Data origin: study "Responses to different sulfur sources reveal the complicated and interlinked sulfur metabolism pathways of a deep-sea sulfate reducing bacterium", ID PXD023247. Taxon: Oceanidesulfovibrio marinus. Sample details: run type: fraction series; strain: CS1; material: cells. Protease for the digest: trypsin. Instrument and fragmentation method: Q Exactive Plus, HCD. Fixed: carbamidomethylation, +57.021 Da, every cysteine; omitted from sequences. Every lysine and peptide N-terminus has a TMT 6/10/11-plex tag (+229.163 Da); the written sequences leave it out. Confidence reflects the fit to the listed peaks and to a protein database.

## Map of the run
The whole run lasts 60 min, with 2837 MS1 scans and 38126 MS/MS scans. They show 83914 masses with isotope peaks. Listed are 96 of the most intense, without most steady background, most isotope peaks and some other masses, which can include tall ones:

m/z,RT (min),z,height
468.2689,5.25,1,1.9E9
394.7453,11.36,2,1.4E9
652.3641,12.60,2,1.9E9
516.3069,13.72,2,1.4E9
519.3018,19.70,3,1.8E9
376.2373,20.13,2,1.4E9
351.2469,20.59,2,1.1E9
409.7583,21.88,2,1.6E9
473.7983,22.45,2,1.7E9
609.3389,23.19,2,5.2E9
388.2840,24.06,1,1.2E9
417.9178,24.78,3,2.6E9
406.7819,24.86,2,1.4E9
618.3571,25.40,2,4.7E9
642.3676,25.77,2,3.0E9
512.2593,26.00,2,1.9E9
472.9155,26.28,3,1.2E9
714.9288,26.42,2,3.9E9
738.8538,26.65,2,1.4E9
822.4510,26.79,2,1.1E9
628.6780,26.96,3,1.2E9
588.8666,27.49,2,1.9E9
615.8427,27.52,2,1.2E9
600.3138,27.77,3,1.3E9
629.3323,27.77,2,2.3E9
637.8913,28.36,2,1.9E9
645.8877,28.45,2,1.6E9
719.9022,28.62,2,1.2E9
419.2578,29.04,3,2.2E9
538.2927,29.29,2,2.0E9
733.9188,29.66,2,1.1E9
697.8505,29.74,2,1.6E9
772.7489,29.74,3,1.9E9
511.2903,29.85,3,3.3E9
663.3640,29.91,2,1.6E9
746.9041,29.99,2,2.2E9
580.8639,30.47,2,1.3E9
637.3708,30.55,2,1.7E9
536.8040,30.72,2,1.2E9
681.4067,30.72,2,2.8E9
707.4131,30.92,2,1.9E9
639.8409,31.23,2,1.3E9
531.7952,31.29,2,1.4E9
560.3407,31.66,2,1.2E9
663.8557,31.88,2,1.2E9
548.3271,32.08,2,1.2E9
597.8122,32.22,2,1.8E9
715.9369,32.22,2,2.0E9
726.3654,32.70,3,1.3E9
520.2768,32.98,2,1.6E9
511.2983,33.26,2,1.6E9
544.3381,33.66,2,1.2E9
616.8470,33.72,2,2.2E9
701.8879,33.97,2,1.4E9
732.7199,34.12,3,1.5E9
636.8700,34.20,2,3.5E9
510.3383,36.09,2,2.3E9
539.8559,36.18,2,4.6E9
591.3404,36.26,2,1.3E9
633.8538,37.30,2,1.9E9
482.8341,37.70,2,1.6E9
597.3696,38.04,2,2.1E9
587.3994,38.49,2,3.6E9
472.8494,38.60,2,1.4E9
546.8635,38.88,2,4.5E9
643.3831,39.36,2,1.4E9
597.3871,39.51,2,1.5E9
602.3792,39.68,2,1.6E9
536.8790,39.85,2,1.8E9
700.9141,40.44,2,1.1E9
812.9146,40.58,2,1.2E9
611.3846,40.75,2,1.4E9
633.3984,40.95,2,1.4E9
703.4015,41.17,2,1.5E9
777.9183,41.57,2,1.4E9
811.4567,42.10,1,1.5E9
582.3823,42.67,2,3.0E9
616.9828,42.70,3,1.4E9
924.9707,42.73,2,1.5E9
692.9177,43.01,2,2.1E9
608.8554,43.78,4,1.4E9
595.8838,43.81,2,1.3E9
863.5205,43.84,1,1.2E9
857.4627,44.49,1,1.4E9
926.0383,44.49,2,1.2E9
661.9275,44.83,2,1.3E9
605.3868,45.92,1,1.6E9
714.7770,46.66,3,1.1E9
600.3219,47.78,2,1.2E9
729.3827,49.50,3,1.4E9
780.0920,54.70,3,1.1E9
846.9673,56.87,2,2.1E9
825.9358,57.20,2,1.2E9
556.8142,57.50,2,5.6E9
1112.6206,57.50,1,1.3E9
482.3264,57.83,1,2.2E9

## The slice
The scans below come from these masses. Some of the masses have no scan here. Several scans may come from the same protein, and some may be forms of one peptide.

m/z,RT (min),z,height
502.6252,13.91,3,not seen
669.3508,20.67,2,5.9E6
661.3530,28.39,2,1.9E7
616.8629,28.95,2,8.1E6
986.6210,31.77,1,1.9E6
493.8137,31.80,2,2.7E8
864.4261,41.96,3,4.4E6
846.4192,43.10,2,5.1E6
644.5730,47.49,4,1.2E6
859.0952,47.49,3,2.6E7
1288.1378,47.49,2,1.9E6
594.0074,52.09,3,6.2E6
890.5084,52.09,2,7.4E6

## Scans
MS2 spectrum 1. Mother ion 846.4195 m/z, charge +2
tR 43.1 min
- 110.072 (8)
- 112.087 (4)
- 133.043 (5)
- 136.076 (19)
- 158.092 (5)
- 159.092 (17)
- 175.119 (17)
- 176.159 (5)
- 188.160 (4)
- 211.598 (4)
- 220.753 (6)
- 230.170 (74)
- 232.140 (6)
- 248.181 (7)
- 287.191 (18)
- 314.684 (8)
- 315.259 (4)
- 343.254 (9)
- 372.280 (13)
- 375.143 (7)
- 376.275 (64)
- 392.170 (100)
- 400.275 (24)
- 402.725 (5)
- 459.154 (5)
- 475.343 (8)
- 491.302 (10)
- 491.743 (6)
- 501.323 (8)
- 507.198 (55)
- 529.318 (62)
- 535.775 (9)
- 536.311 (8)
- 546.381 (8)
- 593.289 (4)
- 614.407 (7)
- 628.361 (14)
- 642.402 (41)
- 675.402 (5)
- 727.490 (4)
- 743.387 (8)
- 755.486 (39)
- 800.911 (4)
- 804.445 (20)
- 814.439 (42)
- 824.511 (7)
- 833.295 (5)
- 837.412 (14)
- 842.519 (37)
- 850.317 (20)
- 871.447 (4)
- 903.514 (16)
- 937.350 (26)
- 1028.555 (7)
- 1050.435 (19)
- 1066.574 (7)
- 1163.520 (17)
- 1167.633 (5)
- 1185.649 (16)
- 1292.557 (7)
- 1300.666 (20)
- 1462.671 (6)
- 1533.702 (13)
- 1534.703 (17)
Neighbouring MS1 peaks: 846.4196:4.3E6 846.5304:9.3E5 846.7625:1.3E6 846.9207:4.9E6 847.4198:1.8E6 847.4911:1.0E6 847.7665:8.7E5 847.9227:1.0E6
Peak annotations:
* 175.119 = y1
* 232.140 = y2
* 392.170 = y3
* 507.198 = y4
* 850.317 = y7
* 937.350 = y8
* 1050.435 = y9
* 1163.520 = y10
* 1292.557 = y11
* 287.191 = b1
* 400.275 = b2
* 529.318 = b3
* 642.402 = b4
* 755.486 = b5
* 842.519 = b6
* 1300.666 = b10
* 158.092 = y1-NH3
* 375.143 = y3-NH3
* 833.295 = y7-NH3
* 824.511 = b6-H2O
* 1167.633 = b9-H2O
* 372.280 = a2
* 501.323 = a3
* 614.407 = a4
* 727.490 = a5
* 837.412 = parent-H2O²⁺
* 459.154 = PMDD internal
* 112.087 = imm. R-NH3
* 133.043 = imm. C(cam)
* 230.170 = tag ion
Sequences that fit: {"GLEILSPMDDCGR": 0.99}
From: Isoleucine--tRNA ligase (ileS, A0A6P1ZMJ1)

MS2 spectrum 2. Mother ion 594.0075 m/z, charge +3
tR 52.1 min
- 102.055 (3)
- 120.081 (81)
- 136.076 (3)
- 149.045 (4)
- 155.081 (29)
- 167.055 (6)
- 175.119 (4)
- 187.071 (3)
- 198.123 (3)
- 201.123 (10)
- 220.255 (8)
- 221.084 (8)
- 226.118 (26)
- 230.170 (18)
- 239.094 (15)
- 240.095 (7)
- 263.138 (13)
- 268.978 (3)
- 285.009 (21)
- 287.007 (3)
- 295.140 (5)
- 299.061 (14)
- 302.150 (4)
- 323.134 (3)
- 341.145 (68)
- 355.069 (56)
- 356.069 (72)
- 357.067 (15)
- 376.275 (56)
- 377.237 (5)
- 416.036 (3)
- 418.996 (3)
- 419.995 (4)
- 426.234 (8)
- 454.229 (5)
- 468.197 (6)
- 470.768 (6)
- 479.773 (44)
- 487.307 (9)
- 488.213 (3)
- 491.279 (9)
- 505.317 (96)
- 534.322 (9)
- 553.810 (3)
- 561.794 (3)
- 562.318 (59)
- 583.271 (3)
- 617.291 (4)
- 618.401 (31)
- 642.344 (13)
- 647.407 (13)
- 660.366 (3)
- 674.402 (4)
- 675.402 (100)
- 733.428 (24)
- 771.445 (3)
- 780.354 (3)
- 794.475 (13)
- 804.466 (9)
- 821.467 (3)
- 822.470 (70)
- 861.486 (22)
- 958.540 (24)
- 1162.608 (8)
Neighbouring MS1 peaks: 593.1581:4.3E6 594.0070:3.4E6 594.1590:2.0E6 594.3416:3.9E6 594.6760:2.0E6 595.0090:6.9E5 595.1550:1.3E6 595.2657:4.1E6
Peak annotations:
* 376.275 = y1
* 505.317 = y2
* 618.401 = y3
* 733.428 = y4
* 804.466 = y5
* 861.486 = y6
* 958.540 = y7
* 479.773 = y7²⁺
* 377.237 = b1
* 491.279 = b2
* 562.318 = b3
* 675.402 = b4
* 822.470 = b5
* 1162.608 = b9
* 487.307 = y2-H2O
* 470.768 = y7-H2O²⁺
* 534.322 = a3
* 647.407 = a4
* 794.475 = a5
* 155.081 = PG internal
* 187.071 = AD internal
* 226.118 = PGA internal
* 302.150 = FPG internal
* 341.145 = PGAD internal
* 454.229 = PGADI internal
* 583.271 = PGADIE internal
* 102.055 = imm. E
* 120.081 = imm. F
* 230.170 = tag ion
Sequences that fit: {"FNALFPGADIEK": 0.99}
From: Isoleucine--tRNA ligase (ileS, A0A6P1ZMJ1)

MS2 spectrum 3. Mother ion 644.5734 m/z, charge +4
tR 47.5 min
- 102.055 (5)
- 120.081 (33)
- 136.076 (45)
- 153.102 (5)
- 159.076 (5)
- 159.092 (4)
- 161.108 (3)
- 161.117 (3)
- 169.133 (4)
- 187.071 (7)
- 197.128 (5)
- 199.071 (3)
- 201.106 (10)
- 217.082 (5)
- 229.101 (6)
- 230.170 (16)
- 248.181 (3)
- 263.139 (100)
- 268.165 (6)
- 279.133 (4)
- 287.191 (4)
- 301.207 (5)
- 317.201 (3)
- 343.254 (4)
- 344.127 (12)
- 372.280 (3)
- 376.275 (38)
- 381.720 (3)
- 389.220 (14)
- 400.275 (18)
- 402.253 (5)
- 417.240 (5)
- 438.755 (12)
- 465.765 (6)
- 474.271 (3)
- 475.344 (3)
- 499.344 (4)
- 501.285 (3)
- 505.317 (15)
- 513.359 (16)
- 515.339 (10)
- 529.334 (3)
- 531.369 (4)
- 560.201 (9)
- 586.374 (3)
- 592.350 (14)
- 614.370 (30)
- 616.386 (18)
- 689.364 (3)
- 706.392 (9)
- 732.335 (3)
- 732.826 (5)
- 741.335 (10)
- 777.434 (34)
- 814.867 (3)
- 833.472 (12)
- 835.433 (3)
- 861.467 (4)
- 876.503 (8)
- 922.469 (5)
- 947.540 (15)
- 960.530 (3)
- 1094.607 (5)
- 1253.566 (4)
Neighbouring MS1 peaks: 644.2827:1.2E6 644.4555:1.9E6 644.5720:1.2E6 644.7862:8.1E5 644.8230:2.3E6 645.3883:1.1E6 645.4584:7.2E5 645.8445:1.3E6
Peak annotations:
* 376.275 = y1
* 505.317 = y2
* 592.350 = y3
* 706.392 = y4
* 835.433 = y5
* 922.469 = y6
* 1253.566 = y9
* 741.335 = y11²⁺
* 814.867 = y12²⁺
* 317.201 = b1
* 501.285 = b3
* 614.370 = b4
* 777.434 = b5
* 876.503 = b6
* 947.540 = b7
* 1094.607 = b8
* 689.364 = y4-NH3
* 732.335 = y11-H2O²⁺
* 732.826 = y11-NH3²⁺
* 586.374 = a4
* 199.071 = DT-H2O internal
* 201.106 = PM-CO internal
* 217.082 = DT internal
* 229.101 = PM internal
* 263.139 = YV internal
* 344.127 = PMD internal
* 560.201 = PMDTD internal
* 102.055 = imm. E
* 120.081 = imm. F
* 136.076 = imm. Y
* 230.170 = tag ion
Sequences that fit: {"SPSIYVAFPMDTDSENSEK": 0.99}
From: Isoleucine--tRNA ligase (ileS, A0A6P1ZMJ1)

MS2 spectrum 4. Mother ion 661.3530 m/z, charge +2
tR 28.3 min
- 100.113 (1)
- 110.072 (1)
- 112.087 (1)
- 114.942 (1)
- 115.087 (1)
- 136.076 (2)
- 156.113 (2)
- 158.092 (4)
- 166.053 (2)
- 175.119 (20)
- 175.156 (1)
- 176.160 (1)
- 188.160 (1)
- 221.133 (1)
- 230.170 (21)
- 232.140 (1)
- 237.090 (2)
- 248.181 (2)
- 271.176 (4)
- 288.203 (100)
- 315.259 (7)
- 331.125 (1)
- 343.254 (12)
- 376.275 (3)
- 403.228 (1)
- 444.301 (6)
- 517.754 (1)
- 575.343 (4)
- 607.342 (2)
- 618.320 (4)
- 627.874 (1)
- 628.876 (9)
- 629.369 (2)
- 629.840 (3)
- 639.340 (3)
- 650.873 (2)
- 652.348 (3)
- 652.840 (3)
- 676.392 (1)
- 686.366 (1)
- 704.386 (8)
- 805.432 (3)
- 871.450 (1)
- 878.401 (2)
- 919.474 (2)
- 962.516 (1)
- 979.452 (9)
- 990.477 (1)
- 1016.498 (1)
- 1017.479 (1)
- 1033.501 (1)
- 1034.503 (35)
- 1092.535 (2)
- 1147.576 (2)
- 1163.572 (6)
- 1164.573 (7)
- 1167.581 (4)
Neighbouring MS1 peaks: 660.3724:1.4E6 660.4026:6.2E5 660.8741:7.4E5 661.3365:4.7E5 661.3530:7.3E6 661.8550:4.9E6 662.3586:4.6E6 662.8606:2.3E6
Peak annotations:
* 175.119 = y1
* 288.203 = y2
* 403.228 = y3
* 618.320 = y5
* 878.401 = y7
* 979.452 = y8
* 343.254 = b1
* 444.301 = b2
* 575.343 = b3
* 704.386 = b4
* 805.432 = b5
* 919.474 = b6
* 1034.503 = b7
* 1147.576 = b8
* 158.092 = y1-NH3
* 271.176 = y2-NH3
* 1016.498 = b7-H2O
* 1017.479 = b7-NH3
* 315.259 = a1
* 676.392 = a4
* 652.348 = parent-H2O²⁺
* 652.840 = parent-NH3²⁺
* 331.125 = TND internal
* 112.087 = imm. R-NH3
* 230.170 = tag ion
Sequences that fit: {"ITMETNDLR": 0.99}
From: Isoleucine--tRNA ligase (ileS, A0A6P1ZMJ1)

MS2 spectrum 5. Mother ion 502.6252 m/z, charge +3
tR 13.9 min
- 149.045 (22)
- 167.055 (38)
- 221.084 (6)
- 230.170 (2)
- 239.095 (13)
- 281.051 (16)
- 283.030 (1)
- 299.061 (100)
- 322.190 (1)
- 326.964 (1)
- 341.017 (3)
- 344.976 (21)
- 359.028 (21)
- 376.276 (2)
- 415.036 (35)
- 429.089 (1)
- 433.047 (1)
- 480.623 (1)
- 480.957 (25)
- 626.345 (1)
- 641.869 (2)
Peak annotations:
* 376.276 = y1
* 322.190 = b3²⁺
* 626.345 = b3-NH3
* 480.957 = parent-CH4SO³⁺
* 230.170 = tag ion
Sequences that fit: {"QREPEM(+15.99)LK as its M+1 isotope": 0.50}
From: Isoleucine--tRNA ligase (ileS, A0A6P1ZMJ1), if the peptide is right

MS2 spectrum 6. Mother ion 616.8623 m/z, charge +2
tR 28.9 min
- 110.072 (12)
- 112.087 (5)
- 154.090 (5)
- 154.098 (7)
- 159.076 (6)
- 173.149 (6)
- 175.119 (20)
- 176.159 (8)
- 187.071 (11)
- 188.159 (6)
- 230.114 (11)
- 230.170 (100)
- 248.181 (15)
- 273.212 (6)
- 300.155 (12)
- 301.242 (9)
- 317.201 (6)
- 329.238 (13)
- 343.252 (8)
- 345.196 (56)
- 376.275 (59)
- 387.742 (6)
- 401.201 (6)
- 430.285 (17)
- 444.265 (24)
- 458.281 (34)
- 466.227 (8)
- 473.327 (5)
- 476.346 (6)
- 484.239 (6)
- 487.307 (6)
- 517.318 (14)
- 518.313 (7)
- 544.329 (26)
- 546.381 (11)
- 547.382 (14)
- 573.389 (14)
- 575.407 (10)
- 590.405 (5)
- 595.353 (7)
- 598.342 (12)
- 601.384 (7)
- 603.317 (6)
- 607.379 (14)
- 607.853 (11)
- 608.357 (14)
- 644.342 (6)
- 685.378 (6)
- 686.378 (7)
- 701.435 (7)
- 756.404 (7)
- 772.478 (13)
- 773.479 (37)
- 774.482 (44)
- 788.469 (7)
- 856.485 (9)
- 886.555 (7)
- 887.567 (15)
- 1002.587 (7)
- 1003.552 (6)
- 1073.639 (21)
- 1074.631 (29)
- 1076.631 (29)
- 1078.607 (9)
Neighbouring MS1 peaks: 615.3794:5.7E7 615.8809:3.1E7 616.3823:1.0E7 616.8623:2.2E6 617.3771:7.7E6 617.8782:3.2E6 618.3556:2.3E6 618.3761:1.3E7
Peak annotations:
* 175.119 = y1
* 603.317 = y6
* 317.201 = b1
* 517.318 = b3
* 701.435 = b5
* 788.469 = b6
* 607.853 = parent-H2O²⁺
* 112.087 = imm. R-NH3
* 230.170 = tag ion
* 608.357 = parent-H2O²⁺ M+1
Sequences that fit: {"SSLLASVGNR": 0.80}
From: Isoleucine--tRNA ligase (ileS, A0A6P1ZMJ1), if the peptide is right

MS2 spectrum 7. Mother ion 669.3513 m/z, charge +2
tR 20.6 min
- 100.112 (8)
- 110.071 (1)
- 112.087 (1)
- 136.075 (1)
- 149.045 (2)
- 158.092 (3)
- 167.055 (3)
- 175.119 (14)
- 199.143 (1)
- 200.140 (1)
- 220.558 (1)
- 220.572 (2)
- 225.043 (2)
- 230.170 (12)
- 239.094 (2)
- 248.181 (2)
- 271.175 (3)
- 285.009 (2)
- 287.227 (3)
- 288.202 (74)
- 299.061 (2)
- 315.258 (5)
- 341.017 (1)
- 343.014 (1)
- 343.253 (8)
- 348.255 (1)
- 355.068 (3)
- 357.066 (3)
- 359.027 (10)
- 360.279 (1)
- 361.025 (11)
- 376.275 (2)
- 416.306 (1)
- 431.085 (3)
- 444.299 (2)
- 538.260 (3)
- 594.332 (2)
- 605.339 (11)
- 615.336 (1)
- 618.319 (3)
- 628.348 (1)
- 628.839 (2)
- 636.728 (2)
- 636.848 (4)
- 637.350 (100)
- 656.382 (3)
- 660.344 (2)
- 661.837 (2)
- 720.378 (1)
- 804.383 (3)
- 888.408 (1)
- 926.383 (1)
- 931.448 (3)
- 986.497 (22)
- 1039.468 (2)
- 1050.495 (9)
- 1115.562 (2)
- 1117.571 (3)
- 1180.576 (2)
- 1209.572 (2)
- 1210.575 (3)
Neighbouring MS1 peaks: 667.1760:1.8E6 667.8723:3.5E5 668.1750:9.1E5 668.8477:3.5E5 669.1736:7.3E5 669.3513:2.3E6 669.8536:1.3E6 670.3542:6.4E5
Against scan 4, this peptide measures about 16.00 Da heavier. Recurring here: scan 4's b1, b2, y1, y2 and y5. Shifted by that mass: that scan's b4 to 720.378, b7 to 1050.495.
Peak annotations:
* 175.119 = y1
* 288.202 = y2
* 618.319 = y5
* 343.253 = b1
* 444.299 = b2
* 720.378 = b4
* 1050.495 = b7
* 158.092 = y1-NH3
* 271.175 = y2-NH3
* 931.448 = y8-CH4SO
* 656.382 = b4-CH4SO
* 986.497 = b7-CH4SO
* 315.258 = a1
* 416.306 = a2
* 637.350 = parent-CH4SO²⁺
* 660.344 = parent-H2O²⁺
* 112.087 = imm. R-NH3
* 230.170 = tag ion
Sequences that fit: {"ITM(+15.99)ETNDLR": 0.99}
From: Isoleucine--tRNA ligase (ileS, A0A6P1ZMJ1)

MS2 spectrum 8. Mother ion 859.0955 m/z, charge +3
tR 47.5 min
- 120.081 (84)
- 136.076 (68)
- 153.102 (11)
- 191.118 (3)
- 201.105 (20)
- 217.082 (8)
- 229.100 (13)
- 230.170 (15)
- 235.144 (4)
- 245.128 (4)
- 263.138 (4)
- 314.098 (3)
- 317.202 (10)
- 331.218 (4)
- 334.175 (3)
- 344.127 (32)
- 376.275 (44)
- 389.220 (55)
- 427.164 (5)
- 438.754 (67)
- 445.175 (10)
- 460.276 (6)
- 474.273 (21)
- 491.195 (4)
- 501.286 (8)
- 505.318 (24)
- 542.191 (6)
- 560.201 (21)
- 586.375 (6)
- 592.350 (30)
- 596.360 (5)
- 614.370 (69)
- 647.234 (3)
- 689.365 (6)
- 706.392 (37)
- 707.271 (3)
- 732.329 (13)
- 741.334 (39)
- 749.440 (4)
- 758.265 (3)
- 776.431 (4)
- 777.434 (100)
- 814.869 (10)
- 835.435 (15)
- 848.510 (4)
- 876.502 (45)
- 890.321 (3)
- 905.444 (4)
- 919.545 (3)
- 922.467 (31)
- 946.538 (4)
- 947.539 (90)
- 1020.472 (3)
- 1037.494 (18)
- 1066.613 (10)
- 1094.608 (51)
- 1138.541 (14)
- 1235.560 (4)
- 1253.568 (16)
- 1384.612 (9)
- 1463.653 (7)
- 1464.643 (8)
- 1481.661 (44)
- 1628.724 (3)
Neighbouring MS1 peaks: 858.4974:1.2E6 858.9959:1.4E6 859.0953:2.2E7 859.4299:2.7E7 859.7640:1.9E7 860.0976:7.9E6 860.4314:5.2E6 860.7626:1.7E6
The same neutral mass as scan 3, at another charge and at about the same time. Shared peaks include scan 3's y2, y3, y4, y5, y6, y9, y11²⁺ and y12²⁺.
Peak annotations:
* 376.275 = y1
* 505.318 = y2
* 592.350 = y3
* 706.392 = y4
* 835.435 = y5
* 922.467 = y6
* 1037.494 = y7
* 1138.541 = y8
* 1253.568 = y9
* 1384.612 = y10
* 1481.661 = y11
* 741.334 = y11²⁺
* 1628.724 = y12
* 814.869 = y12²⁺
* 317.202 = b1
* 501.286 = b3
* 614.370 = b4
* 777.434 = b5
* 876.502 = b6
* 947.539 = b7
* 1094.608 = b8
* 689.365 = y4-NH3
* 905.444 = y6-NH3
* 1020.472 = y7-NH3
* 1235.560 = y9-H2O
* 1463.653 = y11-H2O
* 1464.643 = y11-NH3
* 732.329 = y11-H2O²⁺
* 596.360 = b4-H2O
* 586.375 = a4
* 749.440 = a5
* 848.510 = a6
* 919.545 = a7
* 1066.613 = a8
* 201.105 = PM-CO internal
* 217.082 = DT internal
* 229.100 = PM internal
* 235.144 = YV-CO internal
* 245.128 = FP internal
* 263.138 = YV internal
* 334.175 = YVA internal
* 344.127 = PMD internal
* 445.175 = PMDT internal
* 491.195 = FPMD internal
* 560.201 = PMDTD internal
* 647.234 = PMDTDS internal
* 120.081 = imm. F
* 136.076 = imm. Y
* 230.170 = tag ion
Sequences that fit: {"SPSIYVAFPMDTDSENSEK": 0.99}
From: Isoleucine--tRNA ligase (ileS, A0A6P1ZMJ1)

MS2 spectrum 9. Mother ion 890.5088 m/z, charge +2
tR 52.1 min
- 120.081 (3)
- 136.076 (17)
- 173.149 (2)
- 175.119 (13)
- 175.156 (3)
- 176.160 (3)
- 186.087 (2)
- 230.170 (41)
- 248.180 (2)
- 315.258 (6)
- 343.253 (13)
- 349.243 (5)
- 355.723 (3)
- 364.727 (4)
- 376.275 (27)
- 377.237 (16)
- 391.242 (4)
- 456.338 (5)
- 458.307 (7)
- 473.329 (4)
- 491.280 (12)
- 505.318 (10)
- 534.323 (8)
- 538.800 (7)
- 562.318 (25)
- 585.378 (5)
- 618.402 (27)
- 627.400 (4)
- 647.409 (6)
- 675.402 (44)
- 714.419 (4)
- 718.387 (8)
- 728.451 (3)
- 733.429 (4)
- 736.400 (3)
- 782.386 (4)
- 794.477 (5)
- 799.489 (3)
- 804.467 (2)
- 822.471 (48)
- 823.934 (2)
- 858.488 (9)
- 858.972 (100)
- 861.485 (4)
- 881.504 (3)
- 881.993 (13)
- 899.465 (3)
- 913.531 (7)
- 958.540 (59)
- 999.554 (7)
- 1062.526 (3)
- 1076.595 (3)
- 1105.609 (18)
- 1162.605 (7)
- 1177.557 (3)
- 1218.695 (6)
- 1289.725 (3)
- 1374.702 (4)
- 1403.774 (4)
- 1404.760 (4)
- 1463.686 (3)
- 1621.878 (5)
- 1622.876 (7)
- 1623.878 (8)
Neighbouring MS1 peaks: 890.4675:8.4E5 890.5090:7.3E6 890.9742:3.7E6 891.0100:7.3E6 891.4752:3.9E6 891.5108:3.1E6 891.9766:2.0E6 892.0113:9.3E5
The same neutral mass as scan 2, in a different charge state and at about the same time. The peaks in common include that scan's b9, y1, y2, y3, y4, y5, y6 and y7.
Peak annotations:
* 376.275 = y1
* 505.318 = y2
* 618.402 = y3
* 733.429 = y4
* 804.467 = y5
* 861.485 = y6
* 958.540 = y7
* 1105.609 = y8
* 1218.695 = y9
* 1289.725 = y10
* 1403.774 = y11
* 377.237 = b1
* 491.280 = b2
* 562.318 = b3
* 675.402 = b4
* 822.471 = b5
* 1162.605 = b9
* 349.243 = a1
* 534.323 = a3
* 647.409 = a4
* 794.477 = a5
* 881.504 = parent-H2O²⁺
* 881.993 = parent-NH3²⁺
* 186.087 = NA internal
* 120.081 = imm. F
* 230.170 = tag ion
Sequences that fit: {"FNALFPGADIEK": 0.99}
From: Isoleucine--tRNA ligase (ileS, A0A6P1ZMJ1)

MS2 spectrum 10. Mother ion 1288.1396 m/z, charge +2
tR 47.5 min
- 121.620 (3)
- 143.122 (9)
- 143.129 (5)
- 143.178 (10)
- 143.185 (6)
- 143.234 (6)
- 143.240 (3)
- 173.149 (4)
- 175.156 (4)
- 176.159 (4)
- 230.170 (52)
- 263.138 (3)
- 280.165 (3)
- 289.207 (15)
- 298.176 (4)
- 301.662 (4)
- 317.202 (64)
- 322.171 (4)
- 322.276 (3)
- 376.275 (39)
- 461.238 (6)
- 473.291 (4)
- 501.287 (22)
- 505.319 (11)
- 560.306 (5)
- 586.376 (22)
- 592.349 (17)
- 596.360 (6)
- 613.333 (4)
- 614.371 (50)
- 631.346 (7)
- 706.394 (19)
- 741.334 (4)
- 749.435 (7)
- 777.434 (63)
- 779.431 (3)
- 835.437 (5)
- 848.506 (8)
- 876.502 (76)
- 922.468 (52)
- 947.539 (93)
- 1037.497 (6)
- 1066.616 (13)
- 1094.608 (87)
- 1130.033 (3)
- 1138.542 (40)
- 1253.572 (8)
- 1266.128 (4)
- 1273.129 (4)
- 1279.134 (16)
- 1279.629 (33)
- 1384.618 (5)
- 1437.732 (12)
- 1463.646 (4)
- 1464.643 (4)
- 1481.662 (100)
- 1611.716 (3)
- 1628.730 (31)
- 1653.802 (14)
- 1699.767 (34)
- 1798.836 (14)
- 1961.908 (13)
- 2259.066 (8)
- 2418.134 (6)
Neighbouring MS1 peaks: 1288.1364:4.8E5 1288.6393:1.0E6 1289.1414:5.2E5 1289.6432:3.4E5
The same neutral mass as scan 8, in a different charge state and at about the same time. The peaks in common include scan 8's y6, y7, y8, y9, y10, y11, y11²⁺ and y12.
Peak annotations:
* 376.275 = y1
* 505.319 = y2
* 592.349 = y3
* 706.394 = y4
* 835.437 = y5
* 922.468 = y6
* 1037.497 = y7
* 1138.542 = y8
* 1253.572 = y9
* 1384.618 = y10
* 1481.662 = y11
* 741.334 = y11²⁺
* 1628.730 = y12
* 1699.767 = y13
* 1798.836 = y14
* 1961.908 = y15
* 2259.066 = y18
* 1130.033 = y18²⁺
* 317.202 = b1
* 501.287 = b3
* 614.371 = b4
* 777.434 = b5
* 876.502 = b6
* 947.539 = b7
* 1094.608 = b8
* 1437.732 = b11
* 1653.802 = b13
* 1463.646 = y11-H2O
* 1464.643 = y11-NH3
* 1611.716 = y12-NH3
* 596.360 = b4-H2O
* 289.207 = a1
* 473.291 = a3
* 586.376 = a4
* 749.435 = a5
* 848.506 = a6
* 1066.616 = a8
* 1279.134 = parent-H2O²⁺
* 1279.629 = parent-NH3²⁺
* 263.138 = YV internal
* 280.165 = PSI-H2O internal
* 298.176 = PSI internal
* 461.238 = PSIY internal
* 560.306 = PSIYV internal
* 631.346 = PSIYVA internal
* 230.170 = tag ion
Sequences that fit: {"SPSIYVAFPMDTDSENSEK": 0.99}
From: Isoleucine--tRNA ligase (ileS, A0A6P1ZMJ1)

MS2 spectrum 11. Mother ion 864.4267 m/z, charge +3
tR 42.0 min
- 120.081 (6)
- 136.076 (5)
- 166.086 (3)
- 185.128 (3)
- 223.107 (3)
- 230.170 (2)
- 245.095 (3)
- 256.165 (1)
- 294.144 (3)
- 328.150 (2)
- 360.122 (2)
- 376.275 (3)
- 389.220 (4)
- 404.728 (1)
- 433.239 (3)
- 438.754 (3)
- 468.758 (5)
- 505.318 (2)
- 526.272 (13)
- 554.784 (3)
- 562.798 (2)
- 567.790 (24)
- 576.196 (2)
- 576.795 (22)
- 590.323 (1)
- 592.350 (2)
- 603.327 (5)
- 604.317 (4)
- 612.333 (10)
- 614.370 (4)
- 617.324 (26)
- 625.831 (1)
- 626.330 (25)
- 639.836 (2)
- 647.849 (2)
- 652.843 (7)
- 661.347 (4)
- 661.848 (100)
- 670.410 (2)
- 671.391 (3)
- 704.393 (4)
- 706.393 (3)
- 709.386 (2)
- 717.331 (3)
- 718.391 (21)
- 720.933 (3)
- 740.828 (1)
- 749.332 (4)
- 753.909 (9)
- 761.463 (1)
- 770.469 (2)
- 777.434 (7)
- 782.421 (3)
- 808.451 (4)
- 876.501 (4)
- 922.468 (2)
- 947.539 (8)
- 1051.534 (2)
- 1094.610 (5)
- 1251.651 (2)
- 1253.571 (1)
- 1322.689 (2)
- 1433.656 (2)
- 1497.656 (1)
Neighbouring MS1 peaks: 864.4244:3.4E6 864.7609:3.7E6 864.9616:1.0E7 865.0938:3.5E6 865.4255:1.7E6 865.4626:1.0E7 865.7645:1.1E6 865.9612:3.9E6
Against scan 8, this peptide measures about 15.99 Da heavier. Recurring here: scan 8's b7, b8, y1, y2, y3, y4, y6 and y9. Shifted by that mass, divided by the ion's charge: scan 8's y11 to 1497.656, y11²⁺ to 749.332.
Peak annotations:
* 376.275 = y1
* 505.318 = y2
* 592.350 = y3
* 706.393 = y4
* 922.468 = y6
* 1253.571 = y9
* 1497.656 = y11
* 749.332 = y11²⁺
* 614.370 = b4
* 777.434 = b5
* 876.501 = b6
* 947.539 = b7
* 1094.610 = b8
* 1433.656 = y11-CH4SO
* 717.331 = y11-CH4SO²⁺
* 120.081 = imm. F
* 136.076 = imm. Y
* 230.170 = tag ion
Sequences that fit: {"SPSIYVAFPM(+15.99)DTDSENSEK": 0.90}
From: Isoleucine--tRNA ligase (ileS, A0A6P1ZMJ1)

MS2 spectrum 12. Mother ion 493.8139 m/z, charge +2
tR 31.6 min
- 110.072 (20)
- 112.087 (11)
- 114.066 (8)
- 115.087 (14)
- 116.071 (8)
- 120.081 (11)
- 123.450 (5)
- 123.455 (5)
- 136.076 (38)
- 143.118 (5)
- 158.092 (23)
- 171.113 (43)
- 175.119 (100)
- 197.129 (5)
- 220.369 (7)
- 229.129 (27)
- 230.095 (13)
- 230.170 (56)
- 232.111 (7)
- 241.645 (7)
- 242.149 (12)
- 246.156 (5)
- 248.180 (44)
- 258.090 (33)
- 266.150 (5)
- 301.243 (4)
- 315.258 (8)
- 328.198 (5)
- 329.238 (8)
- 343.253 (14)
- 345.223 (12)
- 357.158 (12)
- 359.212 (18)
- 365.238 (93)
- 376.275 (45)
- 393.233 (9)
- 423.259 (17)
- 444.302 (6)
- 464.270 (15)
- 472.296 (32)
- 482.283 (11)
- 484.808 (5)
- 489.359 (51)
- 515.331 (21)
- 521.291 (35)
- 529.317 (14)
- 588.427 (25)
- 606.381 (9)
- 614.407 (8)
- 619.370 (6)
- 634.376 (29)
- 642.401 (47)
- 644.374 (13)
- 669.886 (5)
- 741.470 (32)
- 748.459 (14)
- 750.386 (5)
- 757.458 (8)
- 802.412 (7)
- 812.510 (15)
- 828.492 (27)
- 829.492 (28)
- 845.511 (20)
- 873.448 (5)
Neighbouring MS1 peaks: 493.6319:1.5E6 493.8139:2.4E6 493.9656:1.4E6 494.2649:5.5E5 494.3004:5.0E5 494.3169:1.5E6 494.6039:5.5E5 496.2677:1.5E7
Peak annotations:
* 175.119 = y1
* 246.156 = y2
* 345.223 = y3
* 515.331 = y5
* 644.374 = y6
* 343.253 = b1
* 472.296 = b2
* 529.317 = b3
* 642.401 = b4
* 741.470 = b5
* 812.510 = b6
* 158.092 = y1-NH3
* 229.129 = y2-NH3
* 328.198 = y3-NH3
* 315.258 = a1
* 444.302 = a2
* 614.407 = a4
* 484.808 = parent-H2O²⁺
* 112.087 = imm. R-NH3
* 230.170 = tag ion
Sequences that fit: {"LEGLVAR": 0.99}
From: Isoleucine--tRNA ligase (ileS, A0A6P1ZMJ1)
Further peaks fit a co-eluting peptide: LGAYPCVLK [z=3] - y1 376.275, y2 489.359, y3 588.427, b4 634.376, y4 748.459, y5 845.511

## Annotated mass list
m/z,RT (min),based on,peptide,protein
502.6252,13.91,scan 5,QREPEM(+15.99)LK as its M+1 isotope (only a guess),"ileS, if the peptide is right"
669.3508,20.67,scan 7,ITM(+15.99)ETNDLR,ileS
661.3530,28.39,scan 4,ITMETNDLR,ileS
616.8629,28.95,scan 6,SSLLASVGNR (uncertain),"ileS, if the peptide is right"
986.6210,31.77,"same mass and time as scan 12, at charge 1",LEGLVAR,ileS
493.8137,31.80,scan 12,LEGLVAR,ileS
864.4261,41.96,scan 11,SPSIYVAFPM(+15.99)DTDSENSEK,ileS
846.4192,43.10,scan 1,GLEILSPMDDCGR,ileS
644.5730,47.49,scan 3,SPSIYVAFPMDTDSENSEK,ileS
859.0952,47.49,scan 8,SPSIYVAFPMDTDSENSEK,ileS
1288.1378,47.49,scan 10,SPSIYVAFPMDTDSENSEK,ileS
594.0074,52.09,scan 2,FNALFPGADIEK,ileS
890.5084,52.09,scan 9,FNALFPGADIEK,ileS

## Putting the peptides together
- Scans 1, 2, 3, 4, 7, 8, 9, 10, 11 and 12: 5 peptides of Isoleucine--tRNA ligase (ileS, A0A6P1ZMJ1). These scans cover residues 207-237, 304-310, 353-365 and 425-433 of its 949 residues. Scans 5 and 6 may belong here too.